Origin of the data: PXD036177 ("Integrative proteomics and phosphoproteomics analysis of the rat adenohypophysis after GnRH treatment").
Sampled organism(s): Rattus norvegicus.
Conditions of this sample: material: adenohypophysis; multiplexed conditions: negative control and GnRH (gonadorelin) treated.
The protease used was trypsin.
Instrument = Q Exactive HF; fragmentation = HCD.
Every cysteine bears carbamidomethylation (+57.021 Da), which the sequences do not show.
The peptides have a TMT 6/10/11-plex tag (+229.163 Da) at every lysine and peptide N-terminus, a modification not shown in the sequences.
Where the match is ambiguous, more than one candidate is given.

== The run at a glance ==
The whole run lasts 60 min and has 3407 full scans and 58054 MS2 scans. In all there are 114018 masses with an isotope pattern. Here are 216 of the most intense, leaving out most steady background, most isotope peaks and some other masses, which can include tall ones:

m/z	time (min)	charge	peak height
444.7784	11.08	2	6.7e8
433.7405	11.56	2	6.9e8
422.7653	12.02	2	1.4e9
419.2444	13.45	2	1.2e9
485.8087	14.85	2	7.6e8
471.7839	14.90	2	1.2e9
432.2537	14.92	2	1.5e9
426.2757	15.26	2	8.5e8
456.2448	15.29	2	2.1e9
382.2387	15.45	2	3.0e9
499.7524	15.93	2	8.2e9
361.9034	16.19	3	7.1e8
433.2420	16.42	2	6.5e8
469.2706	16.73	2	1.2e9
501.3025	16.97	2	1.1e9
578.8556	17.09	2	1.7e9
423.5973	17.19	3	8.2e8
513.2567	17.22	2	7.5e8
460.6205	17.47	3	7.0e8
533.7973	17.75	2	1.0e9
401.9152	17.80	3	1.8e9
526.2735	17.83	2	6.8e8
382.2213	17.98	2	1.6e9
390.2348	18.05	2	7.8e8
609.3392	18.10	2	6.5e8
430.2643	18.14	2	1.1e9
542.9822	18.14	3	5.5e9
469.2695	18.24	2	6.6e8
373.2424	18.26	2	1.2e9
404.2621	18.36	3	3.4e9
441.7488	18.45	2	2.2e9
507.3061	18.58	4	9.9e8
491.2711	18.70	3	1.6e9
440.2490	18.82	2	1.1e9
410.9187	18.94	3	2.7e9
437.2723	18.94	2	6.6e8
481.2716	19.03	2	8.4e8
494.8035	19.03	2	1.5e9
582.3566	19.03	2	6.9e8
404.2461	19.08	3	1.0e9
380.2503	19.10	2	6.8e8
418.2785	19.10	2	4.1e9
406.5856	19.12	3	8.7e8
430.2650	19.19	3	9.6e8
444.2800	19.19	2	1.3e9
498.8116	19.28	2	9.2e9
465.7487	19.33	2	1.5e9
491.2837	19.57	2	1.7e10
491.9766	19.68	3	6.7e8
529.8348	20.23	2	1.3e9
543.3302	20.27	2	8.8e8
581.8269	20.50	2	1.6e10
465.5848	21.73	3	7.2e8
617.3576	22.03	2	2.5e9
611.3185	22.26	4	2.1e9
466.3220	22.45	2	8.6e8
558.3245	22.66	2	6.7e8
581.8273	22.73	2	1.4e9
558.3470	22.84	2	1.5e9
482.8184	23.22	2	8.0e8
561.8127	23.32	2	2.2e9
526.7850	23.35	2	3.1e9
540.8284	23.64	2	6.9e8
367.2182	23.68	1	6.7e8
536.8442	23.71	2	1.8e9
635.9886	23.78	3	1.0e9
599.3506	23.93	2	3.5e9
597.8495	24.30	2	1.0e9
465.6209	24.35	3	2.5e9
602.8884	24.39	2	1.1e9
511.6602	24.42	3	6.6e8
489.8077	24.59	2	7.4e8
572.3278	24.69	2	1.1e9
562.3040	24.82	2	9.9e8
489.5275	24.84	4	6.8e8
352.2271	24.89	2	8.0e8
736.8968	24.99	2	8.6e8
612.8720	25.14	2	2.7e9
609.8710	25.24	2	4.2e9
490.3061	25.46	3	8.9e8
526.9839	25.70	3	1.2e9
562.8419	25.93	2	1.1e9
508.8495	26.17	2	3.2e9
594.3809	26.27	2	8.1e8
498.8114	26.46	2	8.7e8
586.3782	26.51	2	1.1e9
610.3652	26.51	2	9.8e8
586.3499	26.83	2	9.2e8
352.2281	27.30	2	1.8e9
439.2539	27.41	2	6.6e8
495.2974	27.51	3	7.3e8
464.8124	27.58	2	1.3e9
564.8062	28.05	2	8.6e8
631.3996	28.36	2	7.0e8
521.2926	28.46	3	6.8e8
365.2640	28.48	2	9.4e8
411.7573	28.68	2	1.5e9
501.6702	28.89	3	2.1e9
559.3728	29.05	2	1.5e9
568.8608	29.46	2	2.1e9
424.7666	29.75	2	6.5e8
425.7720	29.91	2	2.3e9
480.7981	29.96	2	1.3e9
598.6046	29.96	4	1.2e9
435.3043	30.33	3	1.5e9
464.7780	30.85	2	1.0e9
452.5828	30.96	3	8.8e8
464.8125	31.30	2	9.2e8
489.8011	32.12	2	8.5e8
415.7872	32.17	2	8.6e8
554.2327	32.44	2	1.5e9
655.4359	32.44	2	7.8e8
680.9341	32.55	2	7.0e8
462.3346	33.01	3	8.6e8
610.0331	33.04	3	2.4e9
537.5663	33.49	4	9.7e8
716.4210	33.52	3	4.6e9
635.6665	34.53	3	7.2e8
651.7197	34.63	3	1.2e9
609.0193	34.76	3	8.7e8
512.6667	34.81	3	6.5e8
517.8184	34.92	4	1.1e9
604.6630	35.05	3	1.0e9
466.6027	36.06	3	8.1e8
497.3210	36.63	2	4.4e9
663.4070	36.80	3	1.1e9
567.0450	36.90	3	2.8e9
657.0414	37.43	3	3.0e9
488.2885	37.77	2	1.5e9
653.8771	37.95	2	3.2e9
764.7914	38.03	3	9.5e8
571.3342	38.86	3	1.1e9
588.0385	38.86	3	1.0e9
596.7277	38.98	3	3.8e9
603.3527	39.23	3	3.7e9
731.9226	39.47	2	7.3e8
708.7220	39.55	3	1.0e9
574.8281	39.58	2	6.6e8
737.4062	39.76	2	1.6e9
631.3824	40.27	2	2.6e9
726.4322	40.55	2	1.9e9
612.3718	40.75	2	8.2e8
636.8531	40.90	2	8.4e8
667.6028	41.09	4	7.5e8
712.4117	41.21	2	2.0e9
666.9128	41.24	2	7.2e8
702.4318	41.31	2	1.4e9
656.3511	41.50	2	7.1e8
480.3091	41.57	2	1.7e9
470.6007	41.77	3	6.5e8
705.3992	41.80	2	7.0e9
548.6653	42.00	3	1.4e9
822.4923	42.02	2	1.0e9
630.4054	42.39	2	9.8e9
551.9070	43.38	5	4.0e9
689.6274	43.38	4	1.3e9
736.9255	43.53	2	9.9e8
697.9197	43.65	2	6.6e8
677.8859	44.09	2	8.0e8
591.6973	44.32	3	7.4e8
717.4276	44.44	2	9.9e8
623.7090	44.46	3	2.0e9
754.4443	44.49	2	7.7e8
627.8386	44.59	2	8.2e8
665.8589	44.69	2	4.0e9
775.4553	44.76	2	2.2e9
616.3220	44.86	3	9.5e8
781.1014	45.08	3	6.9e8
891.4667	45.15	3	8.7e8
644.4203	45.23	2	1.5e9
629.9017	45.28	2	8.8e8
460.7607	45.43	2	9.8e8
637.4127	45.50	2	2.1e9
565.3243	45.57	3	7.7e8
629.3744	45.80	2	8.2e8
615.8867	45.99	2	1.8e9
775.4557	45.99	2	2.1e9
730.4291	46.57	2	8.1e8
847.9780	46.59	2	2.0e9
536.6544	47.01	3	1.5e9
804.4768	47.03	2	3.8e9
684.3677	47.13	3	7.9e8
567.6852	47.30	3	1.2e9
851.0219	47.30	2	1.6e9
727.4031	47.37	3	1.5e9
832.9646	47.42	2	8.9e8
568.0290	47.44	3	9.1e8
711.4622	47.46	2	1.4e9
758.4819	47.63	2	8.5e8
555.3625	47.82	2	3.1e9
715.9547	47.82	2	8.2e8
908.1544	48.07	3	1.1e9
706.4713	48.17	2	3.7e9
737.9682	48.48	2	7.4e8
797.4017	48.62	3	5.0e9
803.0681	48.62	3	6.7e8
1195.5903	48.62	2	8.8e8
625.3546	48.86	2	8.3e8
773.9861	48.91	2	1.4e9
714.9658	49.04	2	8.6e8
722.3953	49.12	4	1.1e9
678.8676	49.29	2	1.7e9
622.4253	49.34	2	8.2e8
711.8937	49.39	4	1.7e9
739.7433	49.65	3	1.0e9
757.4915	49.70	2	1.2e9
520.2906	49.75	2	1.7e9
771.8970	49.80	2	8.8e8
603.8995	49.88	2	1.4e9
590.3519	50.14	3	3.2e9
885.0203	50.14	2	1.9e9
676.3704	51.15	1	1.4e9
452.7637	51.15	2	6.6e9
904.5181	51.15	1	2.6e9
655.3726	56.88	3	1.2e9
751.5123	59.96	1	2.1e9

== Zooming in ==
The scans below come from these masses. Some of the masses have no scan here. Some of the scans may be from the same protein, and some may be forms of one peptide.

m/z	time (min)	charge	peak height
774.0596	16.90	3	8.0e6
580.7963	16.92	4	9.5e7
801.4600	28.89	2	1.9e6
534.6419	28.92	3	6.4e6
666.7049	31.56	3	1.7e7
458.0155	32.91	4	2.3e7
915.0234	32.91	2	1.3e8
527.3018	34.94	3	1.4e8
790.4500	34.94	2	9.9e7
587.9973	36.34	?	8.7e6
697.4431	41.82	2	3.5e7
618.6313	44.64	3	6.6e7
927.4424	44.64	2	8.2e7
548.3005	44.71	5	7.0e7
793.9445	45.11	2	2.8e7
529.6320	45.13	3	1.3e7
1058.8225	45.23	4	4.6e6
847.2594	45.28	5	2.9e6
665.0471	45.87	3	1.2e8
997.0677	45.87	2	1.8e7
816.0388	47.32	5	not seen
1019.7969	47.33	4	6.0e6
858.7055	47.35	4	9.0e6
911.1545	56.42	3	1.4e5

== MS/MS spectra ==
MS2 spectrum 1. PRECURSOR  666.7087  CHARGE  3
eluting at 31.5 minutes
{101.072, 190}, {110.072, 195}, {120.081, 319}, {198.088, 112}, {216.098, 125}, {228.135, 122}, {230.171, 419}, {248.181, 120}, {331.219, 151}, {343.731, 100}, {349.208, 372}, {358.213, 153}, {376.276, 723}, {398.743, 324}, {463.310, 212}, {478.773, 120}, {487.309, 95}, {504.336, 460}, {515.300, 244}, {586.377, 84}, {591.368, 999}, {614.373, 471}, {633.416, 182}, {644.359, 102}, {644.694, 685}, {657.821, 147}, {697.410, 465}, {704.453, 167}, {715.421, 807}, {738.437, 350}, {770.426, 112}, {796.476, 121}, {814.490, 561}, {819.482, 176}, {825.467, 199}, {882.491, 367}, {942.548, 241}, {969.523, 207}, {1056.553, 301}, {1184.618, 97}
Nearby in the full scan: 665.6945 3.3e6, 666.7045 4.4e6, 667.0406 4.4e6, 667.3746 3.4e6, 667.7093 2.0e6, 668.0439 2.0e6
Explained peaks:
  101.072 immonium Q
  120.081 immonium F
  198.088 internal-QS-18
  216.098 internal-QS
  228.135 internal-VQ
  230.171 intact tag
  331.219 b1
  376.276 y1
  487.309 a3
  504.336 y2
  515.300 b3
  586.377 a4
  591.368 y3
  614.373 b4
  697.410 b5-18
  715.421 b5
  738.437 y4
  796.476 b6-18
  814.490 b6
  825.467 y5
  882.491 y6
  942.548 b7
  969.523 y7
  1056.553 y8
  1184.618 y9
Candidate peptides:
- TPSVTVQSSGSFSQK (confidence 90%)

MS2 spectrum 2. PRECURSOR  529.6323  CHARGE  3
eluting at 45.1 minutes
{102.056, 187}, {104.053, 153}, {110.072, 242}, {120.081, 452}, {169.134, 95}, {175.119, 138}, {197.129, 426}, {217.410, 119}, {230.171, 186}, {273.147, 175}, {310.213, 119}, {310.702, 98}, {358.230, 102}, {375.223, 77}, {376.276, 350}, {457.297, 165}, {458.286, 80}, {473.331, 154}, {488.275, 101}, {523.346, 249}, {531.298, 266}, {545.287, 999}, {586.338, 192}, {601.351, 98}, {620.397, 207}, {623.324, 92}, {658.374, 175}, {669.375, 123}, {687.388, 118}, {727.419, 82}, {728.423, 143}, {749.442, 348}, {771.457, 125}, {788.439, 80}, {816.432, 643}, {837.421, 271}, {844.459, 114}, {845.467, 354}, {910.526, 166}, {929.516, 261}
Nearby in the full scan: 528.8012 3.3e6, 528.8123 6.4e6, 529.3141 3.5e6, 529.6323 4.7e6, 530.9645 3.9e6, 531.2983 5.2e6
Explained peaks:
  102.056 immonium E
  175.119 y1
  230.171 intact tag
  273.147 y4^2
  358.230 b1
  457.297 b2
  545.287 y4
  586.338 b3
  658.374 y5
  669.375 b4-18
  687.388 b4
  771.457 y6
  788.439 a5
  816.432 b5
  929.516 b6
Candidate peptides:
- QVETELLPCLR (confidence 99%)

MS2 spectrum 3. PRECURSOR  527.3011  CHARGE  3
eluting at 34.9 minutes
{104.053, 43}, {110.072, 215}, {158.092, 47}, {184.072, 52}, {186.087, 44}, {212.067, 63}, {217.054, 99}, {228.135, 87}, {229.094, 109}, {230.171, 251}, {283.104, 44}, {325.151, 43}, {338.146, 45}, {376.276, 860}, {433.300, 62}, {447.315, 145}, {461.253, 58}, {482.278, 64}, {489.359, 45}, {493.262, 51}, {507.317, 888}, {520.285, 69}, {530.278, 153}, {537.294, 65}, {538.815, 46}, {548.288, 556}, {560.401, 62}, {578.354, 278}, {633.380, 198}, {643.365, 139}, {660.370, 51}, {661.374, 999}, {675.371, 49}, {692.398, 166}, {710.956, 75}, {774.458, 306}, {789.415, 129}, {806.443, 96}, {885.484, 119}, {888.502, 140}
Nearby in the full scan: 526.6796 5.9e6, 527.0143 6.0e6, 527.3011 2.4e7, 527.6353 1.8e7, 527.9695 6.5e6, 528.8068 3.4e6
Explained peaks:
  104.053 immonium M
  158.092 internal-NA-28
  186.087 internal-NA
  228.135 internal-LN
  229.094 internal-NN
  230.171 intact tag
  376.276 y1
  461.253 b3
  507.317 y2
  530.278 b4-18
  548.288 b4
  578.354 y3
  633.380 a5
  643.365 b5-18
  661.374 b5
  675.371 y4-17
  692.398 y4
  774.458 b6
  789.415 y5-17
  806.443 y5
  888.502 b7
Candidate peptides:
- SSGSLLNNAMK (confidence 99%)

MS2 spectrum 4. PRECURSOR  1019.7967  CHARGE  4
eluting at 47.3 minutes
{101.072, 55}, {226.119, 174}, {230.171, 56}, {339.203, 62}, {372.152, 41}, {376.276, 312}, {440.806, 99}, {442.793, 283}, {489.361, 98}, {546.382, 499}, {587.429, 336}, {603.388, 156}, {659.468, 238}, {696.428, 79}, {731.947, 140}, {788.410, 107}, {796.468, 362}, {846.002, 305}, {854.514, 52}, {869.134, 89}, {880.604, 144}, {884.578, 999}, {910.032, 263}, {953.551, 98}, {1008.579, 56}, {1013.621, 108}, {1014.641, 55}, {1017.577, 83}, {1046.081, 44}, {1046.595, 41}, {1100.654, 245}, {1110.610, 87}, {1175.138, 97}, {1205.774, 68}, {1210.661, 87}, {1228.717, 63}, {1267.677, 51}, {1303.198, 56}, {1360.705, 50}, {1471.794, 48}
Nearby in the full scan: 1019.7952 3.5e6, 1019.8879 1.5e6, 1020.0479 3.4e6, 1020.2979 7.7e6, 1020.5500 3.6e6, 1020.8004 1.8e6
Explained peaks:
  101.072 immonium Q
  226.119 internal-PQ
  230.171 intact tag
  339.203 internal-PQL
  372.152 internal-DQQ
  376.276 y1
  440.806 b4^2
  442.793 y6^2
  489.361 y2
  546.382 y3
  587.429 b1
  603.388 b7^2
  659.468 y4
  696.428 b8^2
  731.947 b9^2
  796.468 b10^2
  846.002 b11^2
  880.604 b4
  884.578 y6
  910.032 b12^2
  953.551 b13^2
  1008.579 b14-18^2
  1013.621 y7
  1017.577 b14^2
  1046.081 b15^2
  1100.654 y8
  1110.610 b16^2
  1175.138 b17^2
  1205.774 b7
  1210.661 b18^2
  1228.717 y9
  1267.677 b19^2
  1303.198 b20^2
  1360.705 b21^2
  1471.794 y11
Candidate peptides:
- KPPVPLDWAEVQSQGEEANADQQSEPQLGLK (confidence 99%)

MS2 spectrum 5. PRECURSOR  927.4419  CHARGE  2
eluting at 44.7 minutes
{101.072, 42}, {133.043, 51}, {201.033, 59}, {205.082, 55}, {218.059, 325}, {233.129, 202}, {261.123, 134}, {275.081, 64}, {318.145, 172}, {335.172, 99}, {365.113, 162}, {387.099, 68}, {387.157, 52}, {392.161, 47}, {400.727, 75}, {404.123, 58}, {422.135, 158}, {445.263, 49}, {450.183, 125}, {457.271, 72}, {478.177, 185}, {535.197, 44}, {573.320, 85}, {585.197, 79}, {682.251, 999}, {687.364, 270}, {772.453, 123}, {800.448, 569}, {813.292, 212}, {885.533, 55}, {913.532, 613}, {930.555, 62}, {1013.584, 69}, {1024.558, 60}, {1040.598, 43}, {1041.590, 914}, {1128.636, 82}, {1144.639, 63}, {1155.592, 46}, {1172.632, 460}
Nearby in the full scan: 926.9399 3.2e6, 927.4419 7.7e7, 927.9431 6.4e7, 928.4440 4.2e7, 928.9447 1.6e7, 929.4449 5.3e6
Explained peaks:
  101.072 immonium Q
  133.043 immonium C(cam)
  205.082 y2
  218.059 internal-GC
  233.129 internal-PY-28
  261.123 internal-PY
  275.081 internal-GCG
  318.145 internal-PYG
  365.113 y3
  404.123 y4-18
  422.135 y4
  445.263 b2
  478.177 internal-PYGC
  535.197 internal-PYGCG
  573.320 b3
  585.197 y5
  682.251 y6
  687.364 b4
  772.453 a5
  800.448 b5
  813.292 y7
  885.533 a6
  913.532 b6
  1024.558 b7-17
  1041.590 b7
  1144.639 a8
  1172.632 b8
Candidate peptides:
- NTQNLIQMPYGCGE (confidence 90%)
- NTQNLLQMPYGCGE (confidence 10%)
Leucine and isoleucine cannot be told apart here.

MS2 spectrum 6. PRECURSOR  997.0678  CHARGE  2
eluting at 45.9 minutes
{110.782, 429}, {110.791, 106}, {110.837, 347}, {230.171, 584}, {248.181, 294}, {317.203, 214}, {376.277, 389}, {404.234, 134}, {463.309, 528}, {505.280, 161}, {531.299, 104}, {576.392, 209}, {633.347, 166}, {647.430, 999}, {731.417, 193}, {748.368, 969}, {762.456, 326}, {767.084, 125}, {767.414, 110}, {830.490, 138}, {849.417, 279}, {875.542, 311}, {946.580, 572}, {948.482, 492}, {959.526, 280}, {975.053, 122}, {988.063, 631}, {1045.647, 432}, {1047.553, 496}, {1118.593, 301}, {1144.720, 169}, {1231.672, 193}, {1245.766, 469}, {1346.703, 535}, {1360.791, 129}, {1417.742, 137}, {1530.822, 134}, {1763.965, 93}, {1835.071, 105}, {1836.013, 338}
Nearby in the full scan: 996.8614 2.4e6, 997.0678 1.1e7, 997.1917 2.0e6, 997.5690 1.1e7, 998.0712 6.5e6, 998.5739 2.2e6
Explained peaks:
  230.171 intact tag
  317.203 b1
  376.277 y1
  404.234 b2
  463.309 y2
  505.280 b3
  576.392 y3
  633.347 b4
  647.430 y4
  748.368 b5
  762.456 y5
  849.417 b6
  875.542 y6
  946.580 y7
  948.482 b7
  988.063 p-18^2
  1045.647 y8
  1047.553 b8
  1118.593 b9
  1144.720 y9
  1231.672 b10
  1245.766 y10
  1346.703 b11
  1360.791 y11
  1417.742 b12
  1530.822 b13
Candidate peptides:
- SSTQDTVVALDALSK (confidence 99%)

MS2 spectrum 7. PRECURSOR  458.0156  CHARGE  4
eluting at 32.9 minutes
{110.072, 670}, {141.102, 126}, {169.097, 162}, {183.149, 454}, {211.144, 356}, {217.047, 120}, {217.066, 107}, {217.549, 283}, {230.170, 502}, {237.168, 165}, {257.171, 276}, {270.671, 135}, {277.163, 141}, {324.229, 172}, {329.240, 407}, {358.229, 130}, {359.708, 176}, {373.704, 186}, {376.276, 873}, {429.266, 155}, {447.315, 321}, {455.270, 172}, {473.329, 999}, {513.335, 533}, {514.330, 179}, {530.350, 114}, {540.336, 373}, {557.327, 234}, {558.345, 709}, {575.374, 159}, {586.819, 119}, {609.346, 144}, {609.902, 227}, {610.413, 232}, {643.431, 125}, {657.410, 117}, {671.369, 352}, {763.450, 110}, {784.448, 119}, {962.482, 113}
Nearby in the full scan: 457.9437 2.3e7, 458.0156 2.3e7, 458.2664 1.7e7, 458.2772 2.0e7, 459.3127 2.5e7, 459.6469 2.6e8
Explained peaks:
  230.170 intact tag
  237.168 y2^2
  329.240 b1
  376.276 y1
  473.329 y2
  530.350 a3
  540.336 b3-18
  558.345 b3
  586.819 y8^2
  657.410 b4
  962.482 y6
Candidate peptides:
- VQTVPLTCNNPK (confidence 99%)
Further peaks fit a co-eluting peptide: GAAQNIIPASTGAAK (4+, m/z 457.77): b2 358.229, b3 429.266, y2 447.315, b4 557.327, y4 575.374, b5 671.369, y6 763.450, b6 784.448

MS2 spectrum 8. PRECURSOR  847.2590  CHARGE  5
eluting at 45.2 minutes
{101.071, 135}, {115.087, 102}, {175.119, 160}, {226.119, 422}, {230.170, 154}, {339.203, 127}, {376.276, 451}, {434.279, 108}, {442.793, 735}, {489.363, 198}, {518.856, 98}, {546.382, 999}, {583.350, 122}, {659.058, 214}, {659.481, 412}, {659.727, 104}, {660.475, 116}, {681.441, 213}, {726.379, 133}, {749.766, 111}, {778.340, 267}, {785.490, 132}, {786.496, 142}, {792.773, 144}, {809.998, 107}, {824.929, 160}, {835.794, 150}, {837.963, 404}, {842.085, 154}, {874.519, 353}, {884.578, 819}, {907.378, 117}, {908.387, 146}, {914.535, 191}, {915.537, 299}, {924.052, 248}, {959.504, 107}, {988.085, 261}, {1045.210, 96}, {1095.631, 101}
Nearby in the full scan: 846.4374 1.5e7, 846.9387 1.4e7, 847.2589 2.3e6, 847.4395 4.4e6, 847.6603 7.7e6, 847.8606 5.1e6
Compared with scan 4, the neutral mass is about 156.10 Da heavier. The peaks in common include scan 4's y1, y2, y3, y6 and y6^2. Moved by the same mass, divided by the ion's charge: scan 4's b4^2 to 518.856 (b5^2 here), b7^2 to 681.441 (b8^2 here), b9^2 to 809.998 (b10^2 here), b10^2 to 874.519 (b11^2 here), b11^2 to 924.052 (b12^2 here).
Explained peaks:
  101.071 immonium Q
  226.119 internal-PQ
  230.170 intact tag
  339.203 internal-PQL
  376.276 y1
  434.279 y6-17^2
  442.793 y6^2
  489.363 y2
  518.856 b5^2
  546.382 y3
  583.350 b11^3
  659.058 b13^3
  681.441 b8^2
  749.766 b16^3
  792.773 b17^3
  809.998 b10^2
  835.794 b18^3
  874.519 b11^2
  884.578 y6
  915.537 b12-17^2
  924.052 b12^2
  959.504 b22^3
  988.085 b13^2
  1095.631 b15^2
Candidate peptides:
- RKPPVPLDWAEVQSQGEEANADQQSEPQLGLK (confidence 90%)
Further peaks fit a co-eluting peptide: SCWDEPLSITVR (2+, m/z 846.44): y1 175.119, b4 778.340, y7 785.490, b5 907.378, y8 914.535

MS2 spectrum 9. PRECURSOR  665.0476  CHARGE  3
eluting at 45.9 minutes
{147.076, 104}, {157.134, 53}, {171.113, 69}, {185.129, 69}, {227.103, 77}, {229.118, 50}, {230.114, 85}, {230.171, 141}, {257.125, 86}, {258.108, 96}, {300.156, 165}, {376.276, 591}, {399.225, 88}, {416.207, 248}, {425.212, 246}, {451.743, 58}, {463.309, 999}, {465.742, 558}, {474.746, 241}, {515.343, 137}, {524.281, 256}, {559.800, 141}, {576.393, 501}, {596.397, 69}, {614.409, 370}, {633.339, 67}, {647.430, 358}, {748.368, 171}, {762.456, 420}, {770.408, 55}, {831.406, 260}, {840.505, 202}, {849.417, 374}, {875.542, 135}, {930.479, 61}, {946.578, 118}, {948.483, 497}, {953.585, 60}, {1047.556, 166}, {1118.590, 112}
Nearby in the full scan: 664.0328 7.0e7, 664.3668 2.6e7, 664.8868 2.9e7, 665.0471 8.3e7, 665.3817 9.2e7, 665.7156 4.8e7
The same neutral mass as scan 6, in a different charge state and at about the same time. The peaks in common include scan 6's b9, y1, y2, y3, y4, y5, y6 and y7.
Explained peaks:
  157.134 internal-AL-28
  171.113 internal-VA
  185.129 internal-AL
  229.118 internal-LD
  230.114 internal-TQ
  230.171 intact tag
  300.156 internal-ALD
  376.276 y1
  399.225 internal-VALD
  463.309 y2
  576.393 y3
  633.339 b4
  647.430 y4
  748.368 b5
  762.456 y5
  831.406 b6-18
  849.417 b6
  875.542 y6
  930.479 b7-18
  946.578 y7
  948.483 b7
  1047.556 b8
  1118.590 b9
Candidate peptides:
- SSTQDTVVALDALSK (confidence 99%)

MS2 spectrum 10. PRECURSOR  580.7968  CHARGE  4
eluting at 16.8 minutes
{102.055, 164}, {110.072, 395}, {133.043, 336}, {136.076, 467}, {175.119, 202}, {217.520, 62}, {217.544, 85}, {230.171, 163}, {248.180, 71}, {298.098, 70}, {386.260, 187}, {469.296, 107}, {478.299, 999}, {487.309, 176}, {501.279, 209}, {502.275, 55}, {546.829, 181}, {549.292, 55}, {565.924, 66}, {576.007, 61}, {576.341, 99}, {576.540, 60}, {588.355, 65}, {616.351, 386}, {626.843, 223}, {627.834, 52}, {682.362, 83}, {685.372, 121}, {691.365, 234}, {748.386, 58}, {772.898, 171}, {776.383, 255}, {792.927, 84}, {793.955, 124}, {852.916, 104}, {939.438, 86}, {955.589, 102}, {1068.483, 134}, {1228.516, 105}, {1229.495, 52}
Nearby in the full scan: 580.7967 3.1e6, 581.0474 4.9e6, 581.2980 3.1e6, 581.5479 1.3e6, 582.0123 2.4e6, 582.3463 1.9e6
Explained peaks:
  102.055 immonium E
  110.072 immonium H
  133.043 immonium C(cam)
  136.076 immonium Y
  175.119 y1
  230.171 intact tag
  298.098 internal-CH
  386.260 b2
  469.296 b3-18
  478.299 y6^2
  487.309 b3
  501.279 y4
  546.829 y7^2
  576.540 p-17^4
  588.355 a4
  616.351 b4
  626.843 y8^2
  682.362 y9-18^2
  691.365 y9^2
  748.386 a5
  772.898 y10^2
  776.383 b5
  852.916 y11^2
  939.438 b6
  955.589 y6
  1068.483 b7
  1228.516 b8
Candidate peptides:
- GVTECYECHPKPTQR (confidence 99%)

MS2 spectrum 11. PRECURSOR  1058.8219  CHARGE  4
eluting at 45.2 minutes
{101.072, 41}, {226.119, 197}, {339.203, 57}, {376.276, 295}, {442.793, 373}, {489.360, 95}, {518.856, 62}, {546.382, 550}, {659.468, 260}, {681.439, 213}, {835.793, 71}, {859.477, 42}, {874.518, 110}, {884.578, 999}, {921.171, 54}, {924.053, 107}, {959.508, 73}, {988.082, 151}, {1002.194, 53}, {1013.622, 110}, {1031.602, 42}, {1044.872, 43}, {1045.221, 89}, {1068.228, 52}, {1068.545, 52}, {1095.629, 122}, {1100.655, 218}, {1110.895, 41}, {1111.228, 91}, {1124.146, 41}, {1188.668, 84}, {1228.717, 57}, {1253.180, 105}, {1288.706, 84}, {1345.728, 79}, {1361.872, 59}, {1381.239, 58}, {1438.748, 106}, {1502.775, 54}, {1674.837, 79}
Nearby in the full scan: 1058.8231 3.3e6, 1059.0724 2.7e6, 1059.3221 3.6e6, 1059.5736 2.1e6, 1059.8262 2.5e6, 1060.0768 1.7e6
The same neutral mass as scan 8, at another charge and at about the same time. Shared peaks include scan 8's b15^2, b18^3, b22^3, y1, y2, y3, y6 and y6^2.
Explained peaks:
  101.072 immonium Q
  226.119 internal-PQ
  339.203 internal-PQL
  376.276 y1
  442.793 y6^2
  489.360 y2
  518.856 b5^2
  546.382 y3
  659.468 y4
  681.439 b8^2
  835.793 b18^3
  859.477 b19^3
  874.518 b11^2
  884.578 y6
  921.171 b21^3
  924.053 b12^2
  959.508 b22^3
  988.082 b13^2
  1002.194 b23^3
  1013.622 y7
  1031.602 b14^2
  1044.872 b24^3
  1095.629 b15^2
  1100.655 y8
  1124.146 b16^2
  1188.668 b17^2
  1228.717 y9
  1253.180 b18^2
  1288.706 b19^2
  1345.728 b20^2
  1361.872 b8
  1381.239 b21^2
  1438.748 b22^2
  1502.775 b23^2
  1674.837 b26^2
Candidate peptides:
- RKPPVPLDWAEVQSQGEEANADQQSEPQLGLK (confidence 99%)

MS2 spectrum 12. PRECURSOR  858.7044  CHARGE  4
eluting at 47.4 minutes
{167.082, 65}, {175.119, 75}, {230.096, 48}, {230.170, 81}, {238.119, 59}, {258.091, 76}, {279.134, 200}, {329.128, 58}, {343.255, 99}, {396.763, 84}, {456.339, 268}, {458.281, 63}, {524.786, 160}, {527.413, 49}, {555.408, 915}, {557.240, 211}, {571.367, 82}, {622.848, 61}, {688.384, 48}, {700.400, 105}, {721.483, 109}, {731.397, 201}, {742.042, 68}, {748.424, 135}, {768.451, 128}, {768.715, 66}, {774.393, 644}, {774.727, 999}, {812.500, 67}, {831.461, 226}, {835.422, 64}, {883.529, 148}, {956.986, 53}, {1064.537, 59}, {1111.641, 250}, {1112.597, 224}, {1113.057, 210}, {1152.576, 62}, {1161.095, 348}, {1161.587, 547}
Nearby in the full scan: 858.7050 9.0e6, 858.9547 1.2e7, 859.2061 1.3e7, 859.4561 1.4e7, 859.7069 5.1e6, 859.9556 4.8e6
Explained peaks:
  175.119 y1
  230.096 internal-PC-28
  230.170 intact tag
  258.091 internal-PC
  329.128 internal-PCA
  343.255 b1
  456.339 b2
  527.413 a3
  555.408 b3
  557.240 internal-PCALD
  688.384 y10^2
  700.400 y6
  742.042 y17^3
  774.393 y18^3
  774.727 y18^3 M+1
  883.529 b6
  1111.641 b8
  1152.576 y18-17^2
  1161.095 y18^2
  1161.587 y18^2 M+1
Candidate peptides:
- LLVPCALDPPNTNCYVCASKPEVTVR (confidence 90%)

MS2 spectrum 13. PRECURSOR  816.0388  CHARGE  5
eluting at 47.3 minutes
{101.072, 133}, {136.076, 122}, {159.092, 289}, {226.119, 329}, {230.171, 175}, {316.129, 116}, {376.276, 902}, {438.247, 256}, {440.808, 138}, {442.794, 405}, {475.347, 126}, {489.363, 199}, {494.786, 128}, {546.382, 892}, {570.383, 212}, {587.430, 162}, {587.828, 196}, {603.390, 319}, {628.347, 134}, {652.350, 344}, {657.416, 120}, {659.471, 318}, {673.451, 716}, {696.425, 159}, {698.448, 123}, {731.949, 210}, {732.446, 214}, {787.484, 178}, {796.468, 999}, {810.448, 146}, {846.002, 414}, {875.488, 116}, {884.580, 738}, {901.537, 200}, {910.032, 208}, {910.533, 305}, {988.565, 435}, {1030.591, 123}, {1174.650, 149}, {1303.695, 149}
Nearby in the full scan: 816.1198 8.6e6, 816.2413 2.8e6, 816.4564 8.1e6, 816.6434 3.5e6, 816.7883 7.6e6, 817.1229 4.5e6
The same neutral mass as scan 4, in a different charge state and at about the same time. Shared peaks include scan 4's b11^2, b12^2, y1, y2, y3, y4, y6 and y6^2.
Explained peaks:
  101.072 immonium Q
  159.092 immonium W
  226.119 internal-PQ
  230.171 intact tag
  376.276 y1
  440.808 b4^2
  442.794 y6^2
  489.363 y2
  546.382 y3
  587.430 b1
  603.390 b7^2
  659.471 y4
  696.425 b8^2
  731.949 b9^2
  732.446 b9^2 M+1
  796.468 b10^2
  846.002 b11^2
  884.580 y6
  910.032 b12^2
  910.533 b12^2 M+1
Candidate peptides:
- KPPVPLDWAEVQSQGEEANADQQSEPQLGLK (confidence 90%)

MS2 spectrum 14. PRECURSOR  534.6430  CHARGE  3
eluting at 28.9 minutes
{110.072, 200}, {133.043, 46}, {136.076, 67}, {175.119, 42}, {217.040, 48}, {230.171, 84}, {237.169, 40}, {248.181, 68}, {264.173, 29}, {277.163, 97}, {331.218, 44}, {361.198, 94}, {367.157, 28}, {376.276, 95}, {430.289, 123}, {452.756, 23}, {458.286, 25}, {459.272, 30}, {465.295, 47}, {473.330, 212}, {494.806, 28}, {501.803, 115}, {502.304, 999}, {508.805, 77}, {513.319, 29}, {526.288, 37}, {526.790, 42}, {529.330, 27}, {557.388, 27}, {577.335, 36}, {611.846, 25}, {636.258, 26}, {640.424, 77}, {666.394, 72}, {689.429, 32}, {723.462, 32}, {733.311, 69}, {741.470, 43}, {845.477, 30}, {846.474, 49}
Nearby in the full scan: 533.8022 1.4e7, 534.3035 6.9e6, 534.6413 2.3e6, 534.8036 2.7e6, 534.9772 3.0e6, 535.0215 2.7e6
Against scan 7, this peptide measures about 227.13 Da lighter. The peaks in common include scan 7's y1, y2 and y2^2. Moved by the same mass: that scan's b3 to 331.218 (b1 here), b4 to 430.289 (b2 here).
Explained peaks:
  133.043 immonium C(cam)
  230.171 intact tag
  237.169 y2^2
  331.218 b1
  376.276 y1
  430.289 b2
  473.330 y2
  640.424 b4
  723.462 b5-18
  741.470 b5
Candidate peptides:
- TVPLTCNNPK (confidence 99%)

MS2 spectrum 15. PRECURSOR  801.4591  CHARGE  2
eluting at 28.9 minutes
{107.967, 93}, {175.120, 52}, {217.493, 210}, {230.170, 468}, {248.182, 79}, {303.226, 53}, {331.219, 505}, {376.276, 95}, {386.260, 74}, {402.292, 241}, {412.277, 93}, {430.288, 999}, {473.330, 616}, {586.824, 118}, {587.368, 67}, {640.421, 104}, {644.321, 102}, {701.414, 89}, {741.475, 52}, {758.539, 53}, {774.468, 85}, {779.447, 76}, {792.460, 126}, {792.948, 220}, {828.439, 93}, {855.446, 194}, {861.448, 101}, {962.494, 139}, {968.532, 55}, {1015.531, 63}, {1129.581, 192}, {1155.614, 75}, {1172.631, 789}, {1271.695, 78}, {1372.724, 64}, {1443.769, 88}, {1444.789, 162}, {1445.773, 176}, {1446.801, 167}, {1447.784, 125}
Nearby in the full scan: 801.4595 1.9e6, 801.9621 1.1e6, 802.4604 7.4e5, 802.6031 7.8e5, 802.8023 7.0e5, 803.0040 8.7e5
The same neutral mass as scan 14, in a different charge state and at about the same time. The peaks in common include that scan's b1, b2, b4, b5, y1 and y2.
Explained peaks:
  230.170 intact tag
  303.226 a1
  331.219 b1
  376.276 y1
  402.292 a2
  412.277 b2-18
  430.288 b2
  473.330 y2
  586.824 y8^2
  587.368 y3
  640.421 b4
  701.414 y4
  741.475 b5
  792.460 p-18^2
  792.948 p-17^2
  861.448 y5
  962.494 y6
  1129.581 b8
  1155.614 y8-17
  1172.631 y8
  1271.695 y9
Candidate peptides:
- TVPLTCNNPK (confidence 99%)

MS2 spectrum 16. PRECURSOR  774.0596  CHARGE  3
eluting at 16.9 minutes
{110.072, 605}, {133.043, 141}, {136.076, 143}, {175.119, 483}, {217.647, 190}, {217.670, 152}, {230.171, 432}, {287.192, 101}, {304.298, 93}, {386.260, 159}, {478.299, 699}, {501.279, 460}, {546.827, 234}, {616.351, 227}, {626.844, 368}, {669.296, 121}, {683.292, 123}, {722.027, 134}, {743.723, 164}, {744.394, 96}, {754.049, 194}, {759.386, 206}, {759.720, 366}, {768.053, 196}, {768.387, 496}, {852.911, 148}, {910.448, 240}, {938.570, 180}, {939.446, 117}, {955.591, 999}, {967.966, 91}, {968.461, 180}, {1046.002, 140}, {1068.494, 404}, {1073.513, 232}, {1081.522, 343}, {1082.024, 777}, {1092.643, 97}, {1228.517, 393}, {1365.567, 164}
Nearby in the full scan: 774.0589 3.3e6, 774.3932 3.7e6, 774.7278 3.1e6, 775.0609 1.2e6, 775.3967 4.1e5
The same neutral mass as scan 10, at another charge and at about the same time. Shared peaks include that scan's b8, y1, y4, y6, y6^2, y7^2, y8^2 and y11^2.
Explained peaks:
  110.072 immonium H
  133.043 immonium C(cam)
  136.076 immonium Y
  175.119 y1
  230.171 intact tag
  287.192 b1
  386.260 b2
  478.299 y6^2
  501.279 y4
  546.827 y7^2
  616.351 b4
  626.844 y8^2
  683.292 b9^2
  768.053 p-18^3
  768.387 p-17^3
  852.911 y11^2
  910.448 b11^2
  938.570 y6-17
  939.446 b6
  955.591 y6
  967.966 y13^2
  968.461 y13^2 M+1
  1068.494 b7
  1092.643 y7
  1228.517 b8
  1365.567 b9
Candidate peptides:
- GVTECYECHPKPTQR (confidence 99%)

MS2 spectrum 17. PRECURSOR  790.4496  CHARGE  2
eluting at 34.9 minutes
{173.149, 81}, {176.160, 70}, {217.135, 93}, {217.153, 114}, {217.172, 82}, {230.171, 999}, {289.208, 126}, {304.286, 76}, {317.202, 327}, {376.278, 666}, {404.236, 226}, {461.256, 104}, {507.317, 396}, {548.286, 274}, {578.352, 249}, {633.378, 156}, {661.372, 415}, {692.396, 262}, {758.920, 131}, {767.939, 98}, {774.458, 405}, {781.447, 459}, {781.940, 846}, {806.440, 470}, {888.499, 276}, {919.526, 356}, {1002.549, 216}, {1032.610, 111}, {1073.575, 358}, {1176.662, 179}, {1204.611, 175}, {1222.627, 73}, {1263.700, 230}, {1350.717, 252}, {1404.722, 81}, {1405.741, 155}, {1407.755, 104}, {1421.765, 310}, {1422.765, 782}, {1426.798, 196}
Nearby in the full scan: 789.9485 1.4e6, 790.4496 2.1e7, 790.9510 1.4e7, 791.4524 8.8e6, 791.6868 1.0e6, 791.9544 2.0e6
The same neutral mass as scan 3, in a different charge state and at about the same time. Recurring here: scan 3's b5, b6, b7, y1, y2, y3, y4 and y5.
Explained peaks:
  230.171 intact tag
  289.208 a1
  317.202 b1
  376.278 y1
  404.236 b2
  461.256 b3
  507.317 y2
  548.286 b4
  578.352 y3
  633.378 a5
  661.372 b5
  692.396 y4
  774.458 b6
  781.447 p-18^2
  781.940 p-17^2
  806.440 y5
  888.499 b7
  919.526 y6
  1002.549 b8
  1032.610 y7
  1073.575 b9
  1176.662 y9
  1204.611 b10
  1263.700 y10
Candidate peptides:
- SSGSLLNNAMK (confidence 99%)

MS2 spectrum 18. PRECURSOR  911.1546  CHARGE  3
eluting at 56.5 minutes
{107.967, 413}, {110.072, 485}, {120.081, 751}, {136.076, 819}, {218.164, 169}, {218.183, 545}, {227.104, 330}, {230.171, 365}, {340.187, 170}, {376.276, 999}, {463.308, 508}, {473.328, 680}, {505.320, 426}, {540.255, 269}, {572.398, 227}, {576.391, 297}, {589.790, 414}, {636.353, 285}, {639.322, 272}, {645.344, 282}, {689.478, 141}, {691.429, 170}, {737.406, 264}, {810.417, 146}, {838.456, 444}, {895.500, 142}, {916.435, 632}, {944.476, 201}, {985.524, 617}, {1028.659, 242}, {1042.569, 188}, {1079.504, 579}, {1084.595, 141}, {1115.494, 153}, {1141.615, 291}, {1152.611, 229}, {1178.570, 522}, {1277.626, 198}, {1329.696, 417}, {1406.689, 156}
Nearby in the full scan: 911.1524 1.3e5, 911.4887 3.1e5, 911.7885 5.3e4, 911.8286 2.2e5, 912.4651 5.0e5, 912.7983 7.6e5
Explained peaks:
  110.072 immonium H
  120.081 immonium F
  230.171 intact tag
  376.276 y1
  463.308 y2
  576.391 y3
  645.344 b9^2
  895.500 y5
  1042.569 y6
  1152.611 b8
  1178.570 b18^2
  1329.696 y9
Candidate peptides:
- AFIFIDESHITDAFTW[+31.9898]LSK (confidence 40%)

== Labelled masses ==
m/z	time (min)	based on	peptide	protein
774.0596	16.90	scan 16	GVTECYECHPKPTQR	Uba2
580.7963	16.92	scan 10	GVTECYECHPKPTQR	Uba2
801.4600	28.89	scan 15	TVPLTCNNPK	A1i3 (or a close relative)
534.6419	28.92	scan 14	TVPLTCNNPK	A1i3 (or a close relative)
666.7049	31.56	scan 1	TPSVTVQSSGSFSQK	A1i3 (or a close relative)
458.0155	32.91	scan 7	VQTVPLTCNNPK	A1i3 (or a close relative)
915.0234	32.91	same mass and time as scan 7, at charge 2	VQTVPLTCNNPK	A1i3 (or a close relative)
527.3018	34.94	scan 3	SSGSLLNNAMK	A1i3 (or a close relative)
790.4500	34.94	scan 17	SSGSLLNNAMK	A1i3 (or a close relative)
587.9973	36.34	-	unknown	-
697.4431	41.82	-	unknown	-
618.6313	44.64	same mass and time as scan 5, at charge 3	NTQNLIQMPYGCGE	A1i3 (or a close relative)
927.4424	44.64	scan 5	NTQNLIQMPYGCGE	A1i3 (or a close relative)
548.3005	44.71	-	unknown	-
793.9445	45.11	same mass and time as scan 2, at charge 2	QVETELLPCLR	Akr7a2
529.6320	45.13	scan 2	QVETELLPCLR	Akr7a2
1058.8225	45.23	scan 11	RKPPVPLDWAEVQSQGEEANADQQSEPQLGLK	Uba2
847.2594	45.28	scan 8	RKPPVPLDWAEVQSQGEEANADQQSEPQLGLK	Uba2
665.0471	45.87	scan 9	SSTQDTVVALDALSK	A1i3 (or a close relative)
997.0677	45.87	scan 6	SSTQDTVVALDALSK	A1i3 (or a close relative)
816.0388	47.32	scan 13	KPPVPLDWAEVQSQGEEANADQQSEPQLGLK	Uba2
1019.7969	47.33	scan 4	KPPVPLDWAEVQSQGEEANADQQSEPQLGLK	Uba2
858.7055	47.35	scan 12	LLVPCALDPPNTNCYVCASKPEVTVR	Uba2
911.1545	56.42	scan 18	AFIFIDESHITDAFTW[+31.9898]LSK (only a guess)	A1i3 (or a close relative), if the peptide is right

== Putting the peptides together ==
- Scans 1, 3, 5, 6, 7, 9, 14, 15 and 17: 6 peptides of Alpha-1-inhibitor 3 (A1i3, P14046). These scans cover residues 964-977, 1085-1095, 1252-1266, 1278-1292 and 1348-1359 of its 1477 residues. Each could also come from a close relative. Scan 18 may belong here too.
- Scans 4, 8, 10, 11, 12, 13 and 16: 4 peptides of SUMO-activating enzyme subunit 2 (Uba2, B1WC32). These scans cover residues 154-168, 276-307 and 427-452 of its 639 residues.